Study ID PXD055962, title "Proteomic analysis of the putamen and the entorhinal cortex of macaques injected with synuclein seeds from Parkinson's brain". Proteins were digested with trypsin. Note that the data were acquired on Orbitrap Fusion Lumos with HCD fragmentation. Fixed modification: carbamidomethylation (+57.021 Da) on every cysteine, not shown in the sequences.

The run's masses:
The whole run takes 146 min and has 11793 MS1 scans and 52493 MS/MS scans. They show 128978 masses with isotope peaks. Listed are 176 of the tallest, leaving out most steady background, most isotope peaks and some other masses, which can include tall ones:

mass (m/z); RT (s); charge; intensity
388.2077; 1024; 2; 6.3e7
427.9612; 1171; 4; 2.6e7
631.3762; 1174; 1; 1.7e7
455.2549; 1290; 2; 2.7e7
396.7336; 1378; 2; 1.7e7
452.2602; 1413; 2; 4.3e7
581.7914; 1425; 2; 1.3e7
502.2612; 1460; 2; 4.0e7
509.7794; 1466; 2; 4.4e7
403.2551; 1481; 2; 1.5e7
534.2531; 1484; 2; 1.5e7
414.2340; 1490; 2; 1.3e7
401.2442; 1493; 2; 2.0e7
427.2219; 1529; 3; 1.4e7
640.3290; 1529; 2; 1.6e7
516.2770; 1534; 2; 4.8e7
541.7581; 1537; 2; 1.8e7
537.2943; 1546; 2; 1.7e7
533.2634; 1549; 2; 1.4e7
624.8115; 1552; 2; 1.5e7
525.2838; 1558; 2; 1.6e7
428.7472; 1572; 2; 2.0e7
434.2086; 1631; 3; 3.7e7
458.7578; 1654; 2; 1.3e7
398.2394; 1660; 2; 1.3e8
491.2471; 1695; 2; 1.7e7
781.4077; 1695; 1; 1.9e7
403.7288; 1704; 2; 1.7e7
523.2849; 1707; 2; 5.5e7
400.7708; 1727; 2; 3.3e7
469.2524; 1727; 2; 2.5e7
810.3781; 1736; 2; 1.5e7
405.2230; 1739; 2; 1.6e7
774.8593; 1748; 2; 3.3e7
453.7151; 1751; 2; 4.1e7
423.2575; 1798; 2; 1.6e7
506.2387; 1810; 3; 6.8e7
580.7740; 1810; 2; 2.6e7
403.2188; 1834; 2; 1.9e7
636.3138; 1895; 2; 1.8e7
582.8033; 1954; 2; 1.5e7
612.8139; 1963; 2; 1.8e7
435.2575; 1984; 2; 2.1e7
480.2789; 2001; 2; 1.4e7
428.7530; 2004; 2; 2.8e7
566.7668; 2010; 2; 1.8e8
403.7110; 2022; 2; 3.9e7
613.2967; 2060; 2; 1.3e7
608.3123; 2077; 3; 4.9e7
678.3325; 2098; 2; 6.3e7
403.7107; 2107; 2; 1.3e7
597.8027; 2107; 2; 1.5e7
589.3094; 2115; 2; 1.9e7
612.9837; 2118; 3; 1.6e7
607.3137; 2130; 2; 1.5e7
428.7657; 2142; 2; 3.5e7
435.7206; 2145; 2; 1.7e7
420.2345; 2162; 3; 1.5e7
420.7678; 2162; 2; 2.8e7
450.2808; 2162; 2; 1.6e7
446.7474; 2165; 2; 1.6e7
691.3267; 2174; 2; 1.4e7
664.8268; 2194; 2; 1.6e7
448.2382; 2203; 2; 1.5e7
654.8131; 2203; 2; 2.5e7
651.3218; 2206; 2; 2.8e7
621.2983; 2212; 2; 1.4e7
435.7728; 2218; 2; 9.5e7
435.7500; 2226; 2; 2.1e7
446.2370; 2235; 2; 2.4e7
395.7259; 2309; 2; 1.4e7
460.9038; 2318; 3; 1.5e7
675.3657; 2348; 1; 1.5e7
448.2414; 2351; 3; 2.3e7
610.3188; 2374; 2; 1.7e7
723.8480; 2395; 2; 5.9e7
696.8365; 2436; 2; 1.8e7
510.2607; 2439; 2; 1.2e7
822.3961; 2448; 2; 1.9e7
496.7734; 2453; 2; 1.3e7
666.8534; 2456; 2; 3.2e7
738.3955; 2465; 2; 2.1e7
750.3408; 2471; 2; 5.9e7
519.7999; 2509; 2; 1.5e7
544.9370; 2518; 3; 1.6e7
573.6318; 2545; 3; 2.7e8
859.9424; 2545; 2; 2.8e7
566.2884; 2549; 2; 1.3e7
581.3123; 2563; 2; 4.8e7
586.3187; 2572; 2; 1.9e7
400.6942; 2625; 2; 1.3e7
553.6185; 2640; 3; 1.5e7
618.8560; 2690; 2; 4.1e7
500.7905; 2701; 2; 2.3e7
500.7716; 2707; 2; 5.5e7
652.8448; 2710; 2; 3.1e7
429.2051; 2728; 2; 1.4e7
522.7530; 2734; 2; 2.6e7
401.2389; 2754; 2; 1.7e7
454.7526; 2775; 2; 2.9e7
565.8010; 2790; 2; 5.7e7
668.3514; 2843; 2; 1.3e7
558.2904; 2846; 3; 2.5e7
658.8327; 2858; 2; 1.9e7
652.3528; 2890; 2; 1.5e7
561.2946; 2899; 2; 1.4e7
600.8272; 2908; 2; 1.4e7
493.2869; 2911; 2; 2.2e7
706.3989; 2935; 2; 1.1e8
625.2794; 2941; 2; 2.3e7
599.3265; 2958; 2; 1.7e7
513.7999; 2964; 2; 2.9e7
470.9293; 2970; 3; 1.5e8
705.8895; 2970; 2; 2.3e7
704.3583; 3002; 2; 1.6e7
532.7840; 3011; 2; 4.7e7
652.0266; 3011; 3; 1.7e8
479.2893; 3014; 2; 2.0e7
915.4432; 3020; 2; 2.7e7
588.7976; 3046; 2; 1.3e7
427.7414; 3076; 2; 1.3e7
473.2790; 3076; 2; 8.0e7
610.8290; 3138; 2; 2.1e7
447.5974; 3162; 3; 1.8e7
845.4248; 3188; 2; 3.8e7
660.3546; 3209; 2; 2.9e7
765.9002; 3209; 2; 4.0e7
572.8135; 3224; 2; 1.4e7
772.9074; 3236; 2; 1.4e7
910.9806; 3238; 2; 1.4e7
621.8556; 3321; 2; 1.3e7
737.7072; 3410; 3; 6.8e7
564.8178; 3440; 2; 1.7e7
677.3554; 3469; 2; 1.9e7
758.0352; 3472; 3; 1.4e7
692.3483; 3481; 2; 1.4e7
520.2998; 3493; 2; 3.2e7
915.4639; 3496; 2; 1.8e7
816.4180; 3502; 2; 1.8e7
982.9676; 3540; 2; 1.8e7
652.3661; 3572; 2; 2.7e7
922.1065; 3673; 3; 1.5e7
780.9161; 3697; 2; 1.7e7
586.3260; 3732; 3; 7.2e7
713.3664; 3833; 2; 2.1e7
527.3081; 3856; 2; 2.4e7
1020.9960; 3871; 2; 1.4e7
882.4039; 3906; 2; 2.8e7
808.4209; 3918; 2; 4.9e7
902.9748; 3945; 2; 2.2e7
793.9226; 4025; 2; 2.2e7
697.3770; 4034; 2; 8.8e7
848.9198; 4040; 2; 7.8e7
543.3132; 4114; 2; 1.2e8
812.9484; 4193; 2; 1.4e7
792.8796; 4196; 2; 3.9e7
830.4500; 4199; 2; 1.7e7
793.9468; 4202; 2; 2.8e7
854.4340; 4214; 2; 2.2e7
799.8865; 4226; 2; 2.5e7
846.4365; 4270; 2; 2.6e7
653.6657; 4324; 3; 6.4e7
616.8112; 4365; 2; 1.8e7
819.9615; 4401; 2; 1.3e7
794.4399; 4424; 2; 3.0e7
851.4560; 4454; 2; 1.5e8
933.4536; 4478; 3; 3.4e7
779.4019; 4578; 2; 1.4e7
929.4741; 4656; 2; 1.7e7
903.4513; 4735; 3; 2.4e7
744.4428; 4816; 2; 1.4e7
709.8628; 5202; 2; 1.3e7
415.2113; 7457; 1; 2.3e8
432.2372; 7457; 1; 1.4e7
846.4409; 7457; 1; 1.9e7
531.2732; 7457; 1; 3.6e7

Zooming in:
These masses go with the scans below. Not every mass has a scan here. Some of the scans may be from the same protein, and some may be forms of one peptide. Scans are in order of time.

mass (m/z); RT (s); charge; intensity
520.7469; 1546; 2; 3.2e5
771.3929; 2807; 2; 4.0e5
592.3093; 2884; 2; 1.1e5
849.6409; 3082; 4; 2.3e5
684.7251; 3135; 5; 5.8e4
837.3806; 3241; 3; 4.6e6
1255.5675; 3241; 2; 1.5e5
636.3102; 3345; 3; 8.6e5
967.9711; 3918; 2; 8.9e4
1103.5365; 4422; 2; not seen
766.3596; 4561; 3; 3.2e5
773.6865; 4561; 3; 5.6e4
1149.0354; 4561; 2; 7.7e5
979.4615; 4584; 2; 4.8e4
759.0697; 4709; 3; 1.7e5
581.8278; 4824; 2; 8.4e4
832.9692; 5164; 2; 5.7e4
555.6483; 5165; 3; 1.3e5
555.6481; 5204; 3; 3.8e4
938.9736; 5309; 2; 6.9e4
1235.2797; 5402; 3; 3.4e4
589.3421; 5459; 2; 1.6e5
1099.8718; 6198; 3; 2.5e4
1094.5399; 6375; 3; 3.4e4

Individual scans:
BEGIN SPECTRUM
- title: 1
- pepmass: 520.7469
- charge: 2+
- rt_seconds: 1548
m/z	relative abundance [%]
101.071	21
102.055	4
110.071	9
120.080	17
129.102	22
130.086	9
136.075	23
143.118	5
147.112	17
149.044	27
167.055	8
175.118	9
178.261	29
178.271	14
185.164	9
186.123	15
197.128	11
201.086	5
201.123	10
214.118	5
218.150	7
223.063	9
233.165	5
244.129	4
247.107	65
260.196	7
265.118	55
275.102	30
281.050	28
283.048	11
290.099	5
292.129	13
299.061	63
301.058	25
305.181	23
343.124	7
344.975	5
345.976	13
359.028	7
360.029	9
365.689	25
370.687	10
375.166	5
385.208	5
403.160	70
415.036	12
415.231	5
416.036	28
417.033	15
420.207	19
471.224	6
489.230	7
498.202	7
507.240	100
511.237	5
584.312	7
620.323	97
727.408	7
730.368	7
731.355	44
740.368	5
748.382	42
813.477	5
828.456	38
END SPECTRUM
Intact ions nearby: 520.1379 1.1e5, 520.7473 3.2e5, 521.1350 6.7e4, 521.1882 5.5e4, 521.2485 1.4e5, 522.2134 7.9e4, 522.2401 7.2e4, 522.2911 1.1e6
Fragment matches: 147.112 (y1), 218.150 (y2), 305.181 (y3), 420.207 (y4), 507.240 (y5), 620.323 (y6), 748.382 (y7), 129.102 (y1-H2O), 130.086 (y1-NH3), 201.123 (y2-NH3), 489.230 (y5-H2O), 730.368 (y7-H2O), 731.355 (y7-NH3), 365.689 (y7-H2O^2+), 275.102 (b2-H2O), 403.160 (b3-H2O), 102.055 (a1), 265.118 (a2), 290.099 (internal SDS), 292.129 (internal YQ), 101.071 (immonium Q), 136.075 (immonium Y)
Peptide call: EYQLSDSAK - 99%

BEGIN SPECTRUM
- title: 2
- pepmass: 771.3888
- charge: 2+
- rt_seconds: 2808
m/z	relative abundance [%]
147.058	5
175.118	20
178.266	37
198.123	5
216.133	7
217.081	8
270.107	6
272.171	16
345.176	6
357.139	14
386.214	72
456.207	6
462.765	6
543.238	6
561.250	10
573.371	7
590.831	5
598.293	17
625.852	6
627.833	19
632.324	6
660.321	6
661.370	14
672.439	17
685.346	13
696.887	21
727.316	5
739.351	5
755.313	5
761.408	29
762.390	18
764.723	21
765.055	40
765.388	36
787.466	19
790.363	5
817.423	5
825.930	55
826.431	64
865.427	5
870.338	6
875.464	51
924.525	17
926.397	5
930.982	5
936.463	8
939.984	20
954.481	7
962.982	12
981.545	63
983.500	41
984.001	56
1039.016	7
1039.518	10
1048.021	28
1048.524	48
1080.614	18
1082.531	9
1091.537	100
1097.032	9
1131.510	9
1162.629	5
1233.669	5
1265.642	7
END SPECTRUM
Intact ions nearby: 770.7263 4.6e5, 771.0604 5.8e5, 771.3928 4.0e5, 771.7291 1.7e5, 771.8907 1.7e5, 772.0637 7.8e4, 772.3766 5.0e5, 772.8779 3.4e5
Fragment matches: no assignments
Peptide call: not identified

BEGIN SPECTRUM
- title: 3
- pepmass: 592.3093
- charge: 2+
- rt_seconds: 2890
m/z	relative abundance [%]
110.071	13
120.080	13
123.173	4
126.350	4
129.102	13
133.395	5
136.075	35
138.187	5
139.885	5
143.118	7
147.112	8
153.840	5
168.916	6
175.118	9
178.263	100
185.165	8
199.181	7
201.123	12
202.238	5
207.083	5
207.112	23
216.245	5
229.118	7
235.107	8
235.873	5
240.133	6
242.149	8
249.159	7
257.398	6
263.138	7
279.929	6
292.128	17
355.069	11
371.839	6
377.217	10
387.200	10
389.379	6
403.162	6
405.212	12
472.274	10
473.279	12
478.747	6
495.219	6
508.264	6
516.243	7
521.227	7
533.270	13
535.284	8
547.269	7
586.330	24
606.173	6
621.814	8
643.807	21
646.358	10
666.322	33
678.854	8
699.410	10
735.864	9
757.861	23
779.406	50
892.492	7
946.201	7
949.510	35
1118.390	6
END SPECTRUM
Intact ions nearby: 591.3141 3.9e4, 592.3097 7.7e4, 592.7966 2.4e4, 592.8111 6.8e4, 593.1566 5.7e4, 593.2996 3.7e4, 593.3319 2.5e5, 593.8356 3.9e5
Fragment matches: 175.118 (y1), 535.284 (y5), 666.322 (y6), 779.406 (y7), 892.492 (y8), 949.510 (y9), 235.107 (b2), 292.128 (b3), 405.212 (b4), 387.200 (b4-H2O), 207.112 (a2), 377.217 (a4), 136.075 (immonium Y)
Peptide call: AYGILMATTSR - 99%

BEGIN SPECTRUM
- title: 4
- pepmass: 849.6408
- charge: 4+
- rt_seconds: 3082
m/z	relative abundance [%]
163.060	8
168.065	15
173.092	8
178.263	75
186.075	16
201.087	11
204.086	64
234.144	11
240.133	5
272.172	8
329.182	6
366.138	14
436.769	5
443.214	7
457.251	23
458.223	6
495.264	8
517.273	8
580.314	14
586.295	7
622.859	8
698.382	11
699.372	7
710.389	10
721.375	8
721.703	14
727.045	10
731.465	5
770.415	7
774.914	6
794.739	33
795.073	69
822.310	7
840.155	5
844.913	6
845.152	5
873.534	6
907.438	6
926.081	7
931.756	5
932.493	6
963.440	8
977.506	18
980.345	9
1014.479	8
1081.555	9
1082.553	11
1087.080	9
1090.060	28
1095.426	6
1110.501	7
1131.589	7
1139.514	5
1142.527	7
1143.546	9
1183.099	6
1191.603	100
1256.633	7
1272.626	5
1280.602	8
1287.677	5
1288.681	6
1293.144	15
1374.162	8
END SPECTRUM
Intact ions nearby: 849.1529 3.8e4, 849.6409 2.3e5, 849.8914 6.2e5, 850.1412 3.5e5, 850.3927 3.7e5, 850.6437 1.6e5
Fragment matches: 272.172 (y2), 517.273 (y5), 201.087 (b2), 698.382 (b6), 932.493 (b8), 495.264 (b9^2+), 580.314 (b11^2+), 710.389 (b13^2+), 774.914 (b14^2+), 173.092 (a2), 168.065 (HexNAc-2H2O oxonium), 186.075 (HexNAc-H2O oxonium), 204.086 (HexNAc oxonium), 366.138 (HexHexNAc oxonium), 727.045 (Y0^3+), 794.739 (Y1^3+), 1090.060 (Y0^2+), 1191.603 (Y1^2+), 1293.144 (Y2^2+), 1374.162 (Y3^2+), 795.073 (Y1^3+ 13C)
Peptide call: AELDLRPHGLGLFEN(+1216.42)SSAPR - 90%

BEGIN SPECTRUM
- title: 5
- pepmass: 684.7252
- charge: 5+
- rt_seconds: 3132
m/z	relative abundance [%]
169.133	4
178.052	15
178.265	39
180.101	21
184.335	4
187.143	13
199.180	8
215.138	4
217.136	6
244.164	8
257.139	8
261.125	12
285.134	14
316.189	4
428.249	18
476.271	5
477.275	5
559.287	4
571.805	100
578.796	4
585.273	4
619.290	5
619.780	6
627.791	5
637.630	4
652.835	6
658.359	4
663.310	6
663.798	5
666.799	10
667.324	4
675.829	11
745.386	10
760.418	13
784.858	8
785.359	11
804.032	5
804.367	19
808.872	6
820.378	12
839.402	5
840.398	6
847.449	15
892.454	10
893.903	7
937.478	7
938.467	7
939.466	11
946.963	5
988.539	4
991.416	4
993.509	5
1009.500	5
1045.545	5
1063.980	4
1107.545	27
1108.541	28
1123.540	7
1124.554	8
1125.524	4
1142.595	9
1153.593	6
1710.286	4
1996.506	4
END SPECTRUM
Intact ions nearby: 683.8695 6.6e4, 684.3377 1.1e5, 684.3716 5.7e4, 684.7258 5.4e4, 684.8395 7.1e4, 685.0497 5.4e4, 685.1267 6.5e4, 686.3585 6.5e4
Fragment matches: 476.271 (y4), 760.418 (y7), 847.449 (y8), 1125.524 (y10), 627.791 (y11^2+), 946.963 (y18^2+), 285.134 (b2), 1123.540 (b10), 619.780 (b11^2+), 804.032 (b23^3+), 619.290 (y11-NH3^2+), 257.139 (a2)
Peptide call: HFPEAGIHYADSTTGDGKPLAEDYSGNLSLEK - 90%
Probable co-eluting peptide: IM(+15.99)NTFSVMPSPK (2+), giving 244.164 (y2), 261.125 (b2), 428.249 (y4), 559.287 (y5), 658.359 (y6), 745.386 (y7), 892.454 (y8), 993.509 (y9), 1107.545 (y10)

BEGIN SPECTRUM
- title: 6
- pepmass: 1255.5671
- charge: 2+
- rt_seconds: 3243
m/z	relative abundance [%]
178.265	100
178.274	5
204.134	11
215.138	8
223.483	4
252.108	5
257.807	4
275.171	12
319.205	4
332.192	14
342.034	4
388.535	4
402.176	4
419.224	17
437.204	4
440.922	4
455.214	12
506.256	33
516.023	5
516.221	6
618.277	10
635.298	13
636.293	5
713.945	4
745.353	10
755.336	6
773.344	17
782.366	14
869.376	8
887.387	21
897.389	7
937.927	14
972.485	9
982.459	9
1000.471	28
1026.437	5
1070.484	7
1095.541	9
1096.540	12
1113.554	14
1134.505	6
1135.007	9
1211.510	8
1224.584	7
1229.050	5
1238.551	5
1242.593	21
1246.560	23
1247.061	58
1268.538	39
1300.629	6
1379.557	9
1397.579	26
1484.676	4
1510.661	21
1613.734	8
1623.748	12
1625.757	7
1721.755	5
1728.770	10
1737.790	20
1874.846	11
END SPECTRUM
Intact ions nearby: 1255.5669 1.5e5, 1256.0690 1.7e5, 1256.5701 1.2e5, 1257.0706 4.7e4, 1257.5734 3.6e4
Fragment matches: 204.134 (y2), 275.171 (y3), 332.192 (y4), 419.224 (y5), 506.256 (y6), 635.298 (y7), 782.366 (y8), 897.389 (y9), 1026.437 (y10), 1211.510 (y12), 1268.538 (y13), 1397.579 (y14), 1510.661 (y15), 1623.748 (y16), 1737.790 (y17), 1874.846 (y18), 937.927 (y18^2+), 1134.505 (y21^2+), 773.344 (b6), 887.387 (b7), 1000.471 (b8), 1113.554 (b9), 1242.593 (b10), 1613.734 (b14), 1728.770 (b15), 1379.557 (y14-H2O), 455.214 (b4-H2O), 618.277 (b5-H2O), 755.336 (b6-H2O), 869.376 (b7-H2O), 982.459 (b8-H2O), 1095.541 (b9-H2O), 1224.584 (b10-H2O), 215.138 (a2), 745.353 (a6), 1246.560 (parent-H2O^2+), 1247.061 (parent-NH3^2+), 252.108 (internal HN), 402.176 (internal TYH), 516.221 (internal TYHN), 1135.007 (y21^2+ 13C)
Peptide call: EIETYHNLLEGGQEDFESSGAGK - 99%

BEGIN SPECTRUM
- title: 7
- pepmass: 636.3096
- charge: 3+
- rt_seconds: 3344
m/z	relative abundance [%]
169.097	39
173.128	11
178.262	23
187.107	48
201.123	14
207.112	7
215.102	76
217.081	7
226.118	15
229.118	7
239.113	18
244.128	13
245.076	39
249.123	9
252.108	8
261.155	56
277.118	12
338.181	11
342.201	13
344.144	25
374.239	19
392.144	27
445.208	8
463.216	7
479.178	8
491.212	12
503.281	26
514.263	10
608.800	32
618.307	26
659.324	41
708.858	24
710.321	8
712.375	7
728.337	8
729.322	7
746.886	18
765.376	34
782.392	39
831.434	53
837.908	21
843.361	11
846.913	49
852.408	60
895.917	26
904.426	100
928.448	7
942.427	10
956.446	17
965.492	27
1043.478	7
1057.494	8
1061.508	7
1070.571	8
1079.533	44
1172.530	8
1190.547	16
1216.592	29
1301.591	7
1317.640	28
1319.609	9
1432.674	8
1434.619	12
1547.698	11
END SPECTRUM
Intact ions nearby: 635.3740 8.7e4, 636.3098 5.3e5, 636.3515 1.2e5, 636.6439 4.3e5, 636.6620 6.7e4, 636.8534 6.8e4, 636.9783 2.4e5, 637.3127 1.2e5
Fragment matches: 261.155 (y2), 374.239 (y3), 503.281 (y4), 618.307 (y5), 765.376 (y6), 852.408 (y7), 965.492 (y8), 1079.533 (y9), 1216.592 (y10), 608.800 (y10^2+), 1317.640 (y11), 659.324 (y11^2+), 708.858 (y12^2+), 782.392 (y13^2+), 846.913 (y14^2+), 904.426 (y15^2+), 215.102 (b2), 344.144 (b3), 491.212 (b4), 942.427 (b8), 244.128 (y2-NH3), 837.908 (y14-H2O^2+), 895.917 (y15-NH3^2+), 187.107 (a2), 463.216 (a4), 173.128 (internal VT-CO), 201.123 (internal VT), 217.081 (internal DE-CO), 239.113 (internal TH), 245.076 (internal DE), 249.123 (internal EF-CO), 252.108 (internal HN), 277.118 (internal EF), 338.181 (internal VTH), 392.144 (internal DEF), 479.178 (internal SFDE)
Peptide call: VDEFVTHNLSFDEINK - 99%

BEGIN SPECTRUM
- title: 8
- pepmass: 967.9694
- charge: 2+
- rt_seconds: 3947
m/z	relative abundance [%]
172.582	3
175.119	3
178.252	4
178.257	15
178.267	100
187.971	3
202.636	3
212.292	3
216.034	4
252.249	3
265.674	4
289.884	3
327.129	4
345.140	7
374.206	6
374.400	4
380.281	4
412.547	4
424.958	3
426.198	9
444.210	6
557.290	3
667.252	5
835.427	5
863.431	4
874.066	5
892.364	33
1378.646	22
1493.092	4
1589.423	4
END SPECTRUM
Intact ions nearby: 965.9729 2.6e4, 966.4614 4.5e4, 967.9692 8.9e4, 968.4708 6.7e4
Fragment matches: 667.252 (y5), 892.364 (y7), 1378.646 (y11), 345.140 (b4), 444.210 (b5), 557.290 (b6), 327.129 (b4-H2O), 426.198 (b5-H2O), 374.206 (internal PLY)
Peptide call: AGDTVIPLYIPQCGE(+14.02)CK - 35%

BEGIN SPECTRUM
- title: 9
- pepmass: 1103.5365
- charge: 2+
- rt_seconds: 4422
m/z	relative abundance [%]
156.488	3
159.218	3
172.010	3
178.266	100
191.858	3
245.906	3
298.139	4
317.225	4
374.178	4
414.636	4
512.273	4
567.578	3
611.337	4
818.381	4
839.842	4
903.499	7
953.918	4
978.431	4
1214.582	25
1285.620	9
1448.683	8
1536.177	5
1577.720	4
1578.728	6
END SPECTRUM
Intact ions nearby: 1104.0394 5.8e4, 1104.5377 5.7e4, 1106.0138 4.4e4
Fragment matches: 818.381 (y7), 1214.582 (y11), 1285.620 (y12), 1448.683 (y13), 1577.720 (y14), 298.139 (b3-H2O), 512.273 (b5-H2O), 611.337 (b6-H2O), 1578.728 (y14 13C)
Peptide call: DVTLTVEYAPALDSVGCPE(+14.02)R - 35%

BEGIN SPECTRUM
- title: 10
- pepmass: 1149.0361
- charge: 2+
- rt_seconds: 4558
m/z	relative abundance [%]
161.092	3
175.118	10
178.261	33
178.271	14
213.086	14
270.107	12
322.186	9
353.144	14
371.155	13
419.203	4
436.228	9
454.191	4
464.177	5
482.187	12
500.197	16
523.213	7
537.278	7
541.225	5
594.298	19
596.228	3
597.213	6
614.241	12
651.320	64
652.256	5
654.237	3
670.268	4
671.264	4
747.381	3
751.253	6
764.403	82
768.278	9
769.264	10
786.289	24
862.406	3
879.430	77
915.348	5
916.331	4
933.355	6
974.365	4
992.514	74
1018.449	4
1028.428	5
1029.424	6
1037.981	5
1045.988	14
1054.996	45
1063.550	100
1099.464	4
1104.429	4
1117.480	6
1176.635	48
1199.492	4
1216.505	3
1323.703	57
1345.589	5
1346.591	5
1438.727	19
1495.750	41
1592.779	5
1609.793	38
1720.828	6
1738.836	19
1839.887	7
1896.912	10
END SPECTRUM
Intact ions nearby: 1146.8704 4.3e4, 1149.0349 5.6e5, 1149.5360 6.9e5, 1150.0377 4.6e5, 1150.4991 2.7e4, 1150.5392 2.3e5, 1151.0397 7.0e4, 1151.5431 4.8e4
Fragment matches: 175.118 (y1), 322.186 (y2), 436.228 (y3), 537.278 (y4), 594.298 (y5), 651.320 (y6), 764.403 (y7), 879.430 (y8), 992.514 (y9), 1063.550 (y10), 1176.635 (y11), 1323.703 (y12), 1438.727 (y13), 1495.750 (y14), 1609.793 (y15), 1738.836 (y16), 1839.887 (y17), 1896.912 (y18), 1054.996 (y20^2+), 974.365 (b10), 419.203 (y3-NH3), 747.381 (y7-NH3), 862.406 (y8-NH3), 1592.779 (y15-NH3), 1720.828 (y16-H2O), 1045.988 (y20-H2O^2+), 541.225 (b6-H2O), 670.268 (b7-H2O), 1216.505 (b12-H2O), 161.092 (a2), 213.086 (internal PD), 270.107 (internal PDG), 371.155 (internal TPDG), 500.197 (internal PDGTE), 614.241 (internal PDGTEN)
Peptide call: STPDGTENGDFLALDLGGTNFR - 99%

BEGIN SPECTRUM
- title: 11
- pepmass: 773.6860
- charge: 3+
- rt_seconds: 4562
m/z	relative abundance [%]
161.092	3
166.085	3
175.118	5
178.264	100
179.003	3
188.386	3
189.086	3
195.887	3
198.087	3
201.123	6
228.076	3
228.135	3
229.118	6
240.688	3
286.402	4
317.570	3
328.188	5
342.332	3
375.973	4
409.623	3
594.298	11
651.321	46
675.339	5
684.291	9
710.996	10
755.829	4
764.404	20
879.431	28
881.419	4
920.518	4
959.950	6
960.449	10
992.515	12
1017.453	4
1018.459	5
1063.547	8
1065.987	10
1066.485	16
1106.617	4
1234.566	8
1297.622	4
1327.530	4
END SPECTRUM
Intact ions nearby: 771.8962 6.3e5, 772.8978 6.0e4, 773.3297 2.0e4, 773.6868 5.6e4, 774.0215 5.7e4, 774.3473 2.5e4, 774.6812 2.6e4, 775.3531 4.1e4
Fragment matches: 175.118 (y1), 594.298 (y5), 651.321 (y6), 764.404 (y7), 879.431 (y8), 992.515 (y9), 1063.547 (y10), 959.950 (y18^2+), 1017.453 (y19^2+), 1065.987 (y20^2+), 710.996 (y20^3+), 189.086 (b2), 1327.530 (b13), 161.092 (a2), 201.123 (internal LD-CO), 228.135 (internal LGG), 229.118 (internal LD), 960.449 (y18^2+ 13C), 1066.485 (y20^2+ 13C)
Peptide call: STPDGTENGDFLALDLGGTNFR and a sodium ion in place of a proton (+21.982 Da), position not fixed by the fragments - 40%

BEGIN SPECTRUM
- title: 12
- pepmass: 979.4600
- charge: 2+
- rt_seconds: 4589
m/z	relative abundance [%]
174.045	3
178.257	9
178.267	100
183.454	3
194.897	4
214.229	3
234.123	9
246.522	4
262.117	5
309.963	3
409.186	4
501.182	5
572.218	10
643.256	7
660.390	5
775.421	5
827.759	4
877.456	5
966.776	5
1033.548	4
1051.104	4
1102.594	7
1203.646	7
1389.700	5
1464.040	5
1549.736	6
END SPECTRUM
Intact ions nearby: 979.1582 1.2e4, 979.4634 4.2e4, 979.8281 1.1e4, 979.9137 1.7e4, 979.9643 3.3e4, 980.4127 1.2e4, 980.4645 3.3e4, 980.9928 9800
Fragment matches: 660.390 (y6), 775.421 (y7), 1102.594 (y10), 1203.646 (y11), 1389.700 (y13), 1549.736 (y14), 262.117 (b2), 409.186 (b3), 234.123 (a2)
Peptide call: NFFCDATLDVDGETLIK - 90%

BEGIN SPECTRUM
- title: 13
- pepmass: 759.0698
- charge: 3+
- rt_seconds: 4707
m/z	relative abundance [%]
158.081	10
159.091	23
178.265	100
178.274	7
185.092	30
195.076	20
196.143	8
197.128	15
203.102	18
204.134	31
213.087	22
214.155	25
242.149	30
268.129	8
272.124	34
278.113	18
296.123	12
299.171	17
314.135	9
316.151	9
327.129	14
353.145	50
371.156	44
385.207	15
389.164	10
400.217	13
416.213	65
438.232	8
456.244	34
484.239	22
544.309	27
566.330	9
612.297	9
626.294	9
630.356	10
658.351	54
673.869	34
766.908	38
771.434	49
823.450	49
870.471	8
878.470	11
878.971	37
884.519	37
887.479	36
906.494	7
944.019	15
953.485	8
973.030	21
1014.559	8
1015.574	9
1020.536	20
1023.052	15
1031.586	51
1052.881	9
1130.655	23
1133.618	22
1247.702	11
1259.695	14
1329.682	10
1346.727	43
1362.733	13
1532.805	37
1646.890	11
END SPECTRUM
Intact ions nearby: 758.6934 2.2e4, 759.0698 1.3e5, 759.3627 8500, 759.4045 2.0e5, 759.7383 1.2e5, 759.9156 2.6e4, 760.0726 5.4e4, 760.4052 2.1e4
Fragment matches: 204.134 (y2), 416.213 (y4), 544.309 (y5), 658.351 (y6), 771.434 (y7), 884.519 (y8), 1031.586 (y9), 1130.655 (y10), 1259.695 (y11), 630.356 (y11^2+), 1346.727 (y12), 673.869 (y12^2+), 1532.805 (y13), 766.908 (y13^2+), 823.450 (y14^2+), 887.479 (y15^2+), 944.019 (y16^2+), 1023.052 (y18^2+), 389.164 (b4), 1014.559 (y9-NH3), 878.470 (y15-H2O^2+), 878.971 (y15-NH3^2+), 213.087 (b2-H2O), 314.135 (b3-H2O), 371.156 (b4-H2O), 484.239 (b5-H2O), 612.297 (b6-H2O), 203.102 (a2), 214.155 (internal IQ-CO), 242.149 (internal IQ), 299.171 (internal GIQ), 316.151 (internal SEV), 400.217 (internal TGIQ), 159.091 (immonium W)
Peptide call: ETTGIQIWSEVFLINKPDGK - 99%

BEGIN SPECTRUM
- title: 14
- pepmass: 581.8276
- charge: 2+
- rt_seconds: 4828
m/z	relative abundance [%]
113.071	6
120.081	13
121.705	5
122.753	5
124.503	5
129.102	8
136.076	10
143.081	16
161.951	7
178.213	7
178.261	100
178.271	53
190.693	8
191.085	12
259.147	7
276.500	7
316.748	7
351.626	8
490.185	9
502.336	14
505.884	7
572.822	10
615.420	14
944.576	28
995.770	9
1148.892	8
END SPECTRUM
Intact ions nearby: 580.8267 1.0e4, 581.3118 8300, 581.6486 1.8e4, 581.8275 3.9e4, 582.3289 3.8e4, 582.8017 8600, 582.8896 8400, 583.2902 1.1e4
Fragment matches: 502.336 (y4), 615.420 (y5), 944.576 (y8), 191.085 (a2), 572.822 (parent-H2O^2+)
Peptide call: SMTDILTLLR - 90%

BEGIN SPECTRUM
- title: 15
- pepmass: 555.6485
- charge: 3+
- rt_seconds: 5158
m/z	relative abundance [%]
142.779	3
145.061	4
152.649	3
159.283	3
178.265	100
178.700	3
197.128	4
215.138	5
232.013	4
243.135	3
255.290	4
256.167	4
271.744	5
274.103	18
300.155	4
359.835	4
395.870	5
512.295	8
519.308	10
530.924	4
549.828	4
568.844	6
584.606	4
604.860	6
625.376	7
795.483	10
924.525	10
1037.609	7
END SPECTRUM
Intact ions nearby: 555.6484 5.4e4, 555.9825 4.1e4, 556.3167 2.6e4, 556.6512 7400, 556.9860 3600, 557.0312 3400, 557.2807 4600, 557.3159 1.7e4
Fragment matches: 512.295 (y4), 625.376 (y5), 795.483 (y7), 924.525 (y8), 1037.609 (y9), 519.308 (y9^2+), 568.844 (y10^2+), 145.061 (b2), 274.103 (b3), 256.167 (internal LAA), 300.155 (internal GEL)
Peptide call: SGELAAVIEGLLHVTR - 99%

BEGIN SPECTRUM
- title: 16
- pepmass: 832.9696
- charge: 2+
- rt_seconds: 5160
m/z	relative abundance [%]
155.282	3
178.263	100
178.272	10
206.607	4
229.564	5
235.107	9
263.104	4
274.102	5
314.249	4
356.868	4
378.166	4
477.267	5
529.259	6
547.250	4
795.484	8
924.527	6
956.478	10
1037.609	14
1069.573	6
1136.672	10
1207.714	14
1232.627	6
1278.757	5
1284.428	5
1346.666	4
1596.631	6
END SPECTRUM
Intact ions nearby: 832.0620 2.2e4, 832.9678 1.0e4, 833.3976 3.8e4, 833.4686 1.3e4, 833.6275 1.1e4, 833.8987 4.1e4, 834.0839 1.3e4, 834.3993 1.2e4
Same neutral mass as scan 15, in a different charge state and at about the same time. Shared peaks include that scan's b3, y7, y8 and y9.
Fragment matches: 795.484 (y7), 924.527 (y8), 1037.609 (y9), 1136.672 (y10), 1207.714 (y11), 1278.757 (y12), 274.102 (b3), 529.259 (b6)
Peptide call: SGELAAVIEGLLHVTR - 90%
Probable co-eluting peptide: DFGNYLFNFASAATK (2+), giving 263.104 (b2), 477.267 (y5), 956.478 (y9), 1069.573 (y10), 1232.627 (y11), 1346.666 (y12)

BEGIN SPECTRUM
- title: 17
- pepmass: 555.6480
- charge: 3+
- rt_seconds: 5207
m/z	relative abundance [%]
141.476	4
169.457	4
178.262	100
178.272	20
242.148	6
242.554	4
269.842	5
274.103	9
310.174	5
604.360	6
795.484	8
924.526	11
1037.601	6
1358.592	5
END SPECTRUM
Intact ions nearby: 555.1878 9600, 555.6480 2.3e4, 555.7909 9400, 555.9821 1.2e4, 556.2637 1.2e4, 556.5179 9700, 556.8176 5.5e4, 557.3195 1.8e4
The same precursor as scan 15. Recurring here: that scan's b3, y7, y8 and y9.
Fragment matches: 795.484 (y7), 924.526 (y8), 1037.601 (y9), 604.360 (y11^2+), 274.103 (b3), 242.148 (internal AAV)
Peptide call: SGELAAVIEGLLHVTR - 90%

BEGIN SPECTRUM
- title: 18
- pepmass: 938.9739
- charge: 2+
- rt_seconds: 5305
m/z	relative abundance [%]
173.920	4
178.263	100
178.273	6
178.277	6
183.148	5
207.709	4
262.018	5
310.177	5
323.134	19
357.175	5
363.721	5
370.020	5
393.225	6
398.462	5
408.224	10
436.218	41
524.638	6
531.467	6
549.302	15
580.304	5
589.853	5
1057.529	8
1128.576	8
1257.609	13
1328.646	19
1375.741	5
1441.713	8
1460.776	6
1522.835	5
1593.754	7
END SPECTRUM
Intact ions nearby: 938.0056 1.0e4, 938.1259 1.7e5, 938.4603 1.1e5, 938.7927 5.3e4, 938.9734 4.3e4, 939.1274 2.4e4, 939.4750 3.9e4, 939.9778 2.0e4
Fragment matches: 310.177 (y2), 580.304 (y5), 1057.529 (y9), 1128.576 (y10), 1257.609 (y11), 1328.646 (y12), 323.134 (b3), 436.218 (b4), 549.302 (b5), 408.224 (a4)
Peptide call: (-17.03)-QNPLLAEAYSNLGNVYK - 99%

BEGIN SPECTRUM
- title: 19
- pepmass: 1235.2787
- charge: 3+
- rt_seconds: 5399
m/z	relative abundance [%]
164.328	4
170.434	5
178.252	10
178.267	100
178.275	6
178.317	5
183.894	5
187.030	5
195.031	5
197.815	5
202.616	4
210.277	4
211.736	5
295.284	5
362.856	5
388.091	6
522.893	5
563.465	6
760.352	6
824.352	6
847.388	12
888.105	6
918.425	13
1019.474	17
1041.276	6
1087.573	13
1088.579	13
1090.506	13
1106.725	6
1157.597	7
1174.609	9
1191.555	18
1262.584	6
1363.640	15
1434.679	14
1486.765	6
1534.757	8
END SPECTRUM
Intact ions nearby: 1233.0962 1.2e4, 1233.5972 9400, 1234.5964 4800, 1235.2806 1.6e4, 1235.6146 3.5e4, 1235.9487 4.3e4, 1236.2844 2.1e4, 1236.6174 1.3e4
Fragment matches: 760.352 (y7), 847.388 (y8), 918.425 (y9), 1019.474 (y10), 1090.506 (y11), 1191.555 (y12), 1262.584 (y13), 1363.640 (y14), 1434.679 (y15), 1087.573 (b10), 1174.609 (b11), 1088.579 (b10 13C)
Peptide call: VYLALGDQNLSPDVTLDGDALVATATATASAEQEGAR - 90%

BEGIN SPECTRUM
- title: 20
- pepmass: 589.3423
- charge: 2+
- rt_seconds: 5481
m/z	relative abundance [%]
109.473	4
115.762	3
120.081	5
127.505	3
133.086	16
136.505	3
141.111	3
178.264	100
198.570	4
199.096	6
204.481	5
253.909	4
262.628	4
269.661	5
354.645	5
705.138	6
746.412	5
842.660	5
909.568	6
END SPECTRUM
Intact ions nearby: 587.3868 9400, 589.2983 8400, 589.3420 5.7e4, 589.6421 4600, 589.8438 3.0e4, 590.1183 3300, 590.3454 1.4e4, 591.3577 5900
Fragment matches: 746.412 (b6)
Peptide call: ALRYLETRR - 60%

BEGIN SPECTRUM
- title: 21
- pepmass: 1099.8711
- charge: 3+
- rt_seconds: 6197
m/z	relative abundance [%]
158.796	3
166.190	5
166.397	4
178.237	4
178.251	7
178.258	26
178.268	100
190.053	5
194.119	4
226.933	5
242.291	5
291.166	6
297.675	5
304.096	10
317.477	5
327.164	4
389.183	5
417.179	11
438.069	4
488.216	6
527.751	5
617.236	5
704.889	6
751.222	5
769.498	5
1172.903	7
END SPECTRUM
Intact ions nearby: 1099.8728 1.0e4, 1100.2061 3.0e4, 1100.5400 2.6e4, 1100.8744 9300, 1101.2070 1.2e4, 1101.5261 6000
Fragment matches: 291.166 (y3), 190.053 (b1), 304.096 (b2), 417.179 (b3), 488.216 (b4), 389.183 (a3)
Peptide call: (+42.01)-M(+15.99)NLASQSGEAGAGQLLFANFNQDITSLAVGSK - 60%

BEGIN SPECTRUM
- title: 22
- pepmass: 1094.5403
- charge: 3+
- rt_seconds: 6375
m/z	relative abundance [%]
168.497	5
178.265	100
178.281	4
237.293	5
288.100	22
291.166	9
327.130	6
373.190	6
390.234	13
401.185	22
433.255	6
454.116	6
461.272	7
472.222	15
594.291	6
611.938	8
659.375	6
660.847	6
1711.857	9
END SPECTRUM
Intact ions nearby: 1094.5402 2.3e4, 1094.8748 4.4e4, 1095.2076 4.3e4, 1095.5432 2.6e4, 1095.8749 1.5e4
Fragment matches: 291.166 (y3), 390.234 (y4), 461.272 (y5), 1711.857 (y16), 288.100 (b2), 401.185 (b3), 472.222 (b4), 373.190 (a3)
Peptide call: (+42.01)-MNLASQSGEAGAGQLLFANFNQDITSLAVGSK - 60%

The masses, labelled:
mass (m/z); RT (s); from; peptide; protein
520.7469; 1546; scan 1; EYQLSDSAK; GNA11
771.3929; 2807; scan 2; unassigned; -
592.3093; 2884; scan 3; AYGILMATTSR; NRXN1
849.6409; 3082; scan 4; AELDLRPHGLGLFEN(+1216.42)SSAPR; ICAM5
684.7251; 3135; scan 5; HFPEAGIHYADSTTGDGKPLAEDYSGNLSLEK; NDUFA10
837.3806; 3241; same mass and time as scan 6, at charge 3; EIETYHNLLEGGQEDFESSGAGK; KRT9 of Homo sapiens (or a close relative), a contaminant
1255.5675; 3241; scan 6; EIETYHNLLEGGQEDFESSGAGK; KRT9 of Homo sapiens (or a close relative), a contaminant
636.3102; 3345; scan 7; VDEFVTHNLSFDEINK; ADH5
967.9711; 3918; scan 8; AGDTVIPLYIPQCGE(+14.02)CK (only a guess); ADH5, if the peptide is right
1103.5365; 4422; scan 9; DVTLTVEYAPALDSVGCPE(+14.02)R (only a guess); ICAM5, if the peptide is right
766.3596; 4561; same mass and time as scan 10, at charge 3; STPDGTENGDFLALDLGGTNFR; HK1
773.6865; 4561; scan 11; STPDGTENGDFLALDLGGTNFR plus a sodium ion in place of a proton (+21.982 Da), site not determined (only a guess); HK1, if the peptide is right
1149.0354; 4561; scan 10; STPDGTENGDFLALDLGGTNFR; HK1
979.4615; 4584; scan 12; NFFCDATLDVDGETLIK; ICAM5
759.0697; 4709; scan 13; ETTGIQIWSEVFLINKPDGK; ATL1
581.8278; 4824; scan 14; SMTDILTLLR; KIAA1217 (A0A2I3MMC1)
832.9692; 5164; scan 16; SGELAAVIEGLLHVTR; ICAM5
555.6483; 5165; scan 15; SGELAAVIEGLLHVTR; ICAM5
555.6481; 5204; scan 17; SGELAAVIEGLLHVTR; ICAM5
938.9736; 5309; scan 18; (-17.03)-QNPLLAEAYSNLGNVYK; OGT
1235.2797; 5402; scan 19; VYLALGDQNLSPDVTLDGDALVATATATASAEQEGAR; ICAM5
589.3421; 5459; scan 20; ALRYLETRR (uncertain); CUL5, if the peptide is right
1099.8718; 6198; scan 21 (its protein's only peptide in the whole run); (+42.01)-M(+15.99)NLASQSGEAGAGQLLFANFNQDITSLAVGSK (uncertain); WD repeat domain phosphoinositide-interacting protein 2 (A0A8I5NJM6), if the peptide is right (rests on one peptide)
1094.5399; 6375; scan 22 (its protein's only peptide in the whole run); (+42.01)-MNLASQSGEAGAGQLLFANFNQDITSLAVGSK (uncertain); WD repeat domain phosphoinositide-interacting protein 2 (A0A8I5NJM6), if the peptide is right (rests on one peptide)

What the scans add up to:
- Scans 4, 12, 15, 16, 17 and 19: 4 peptides of Intercellular adhesion molecule 5 (ICAM5, A0A0A0MUU6, Papio anubis). These scans cover residues 200-219, 262-298, 380-396 and 529-544 of its 924 residues. Scan 9 may belong here too.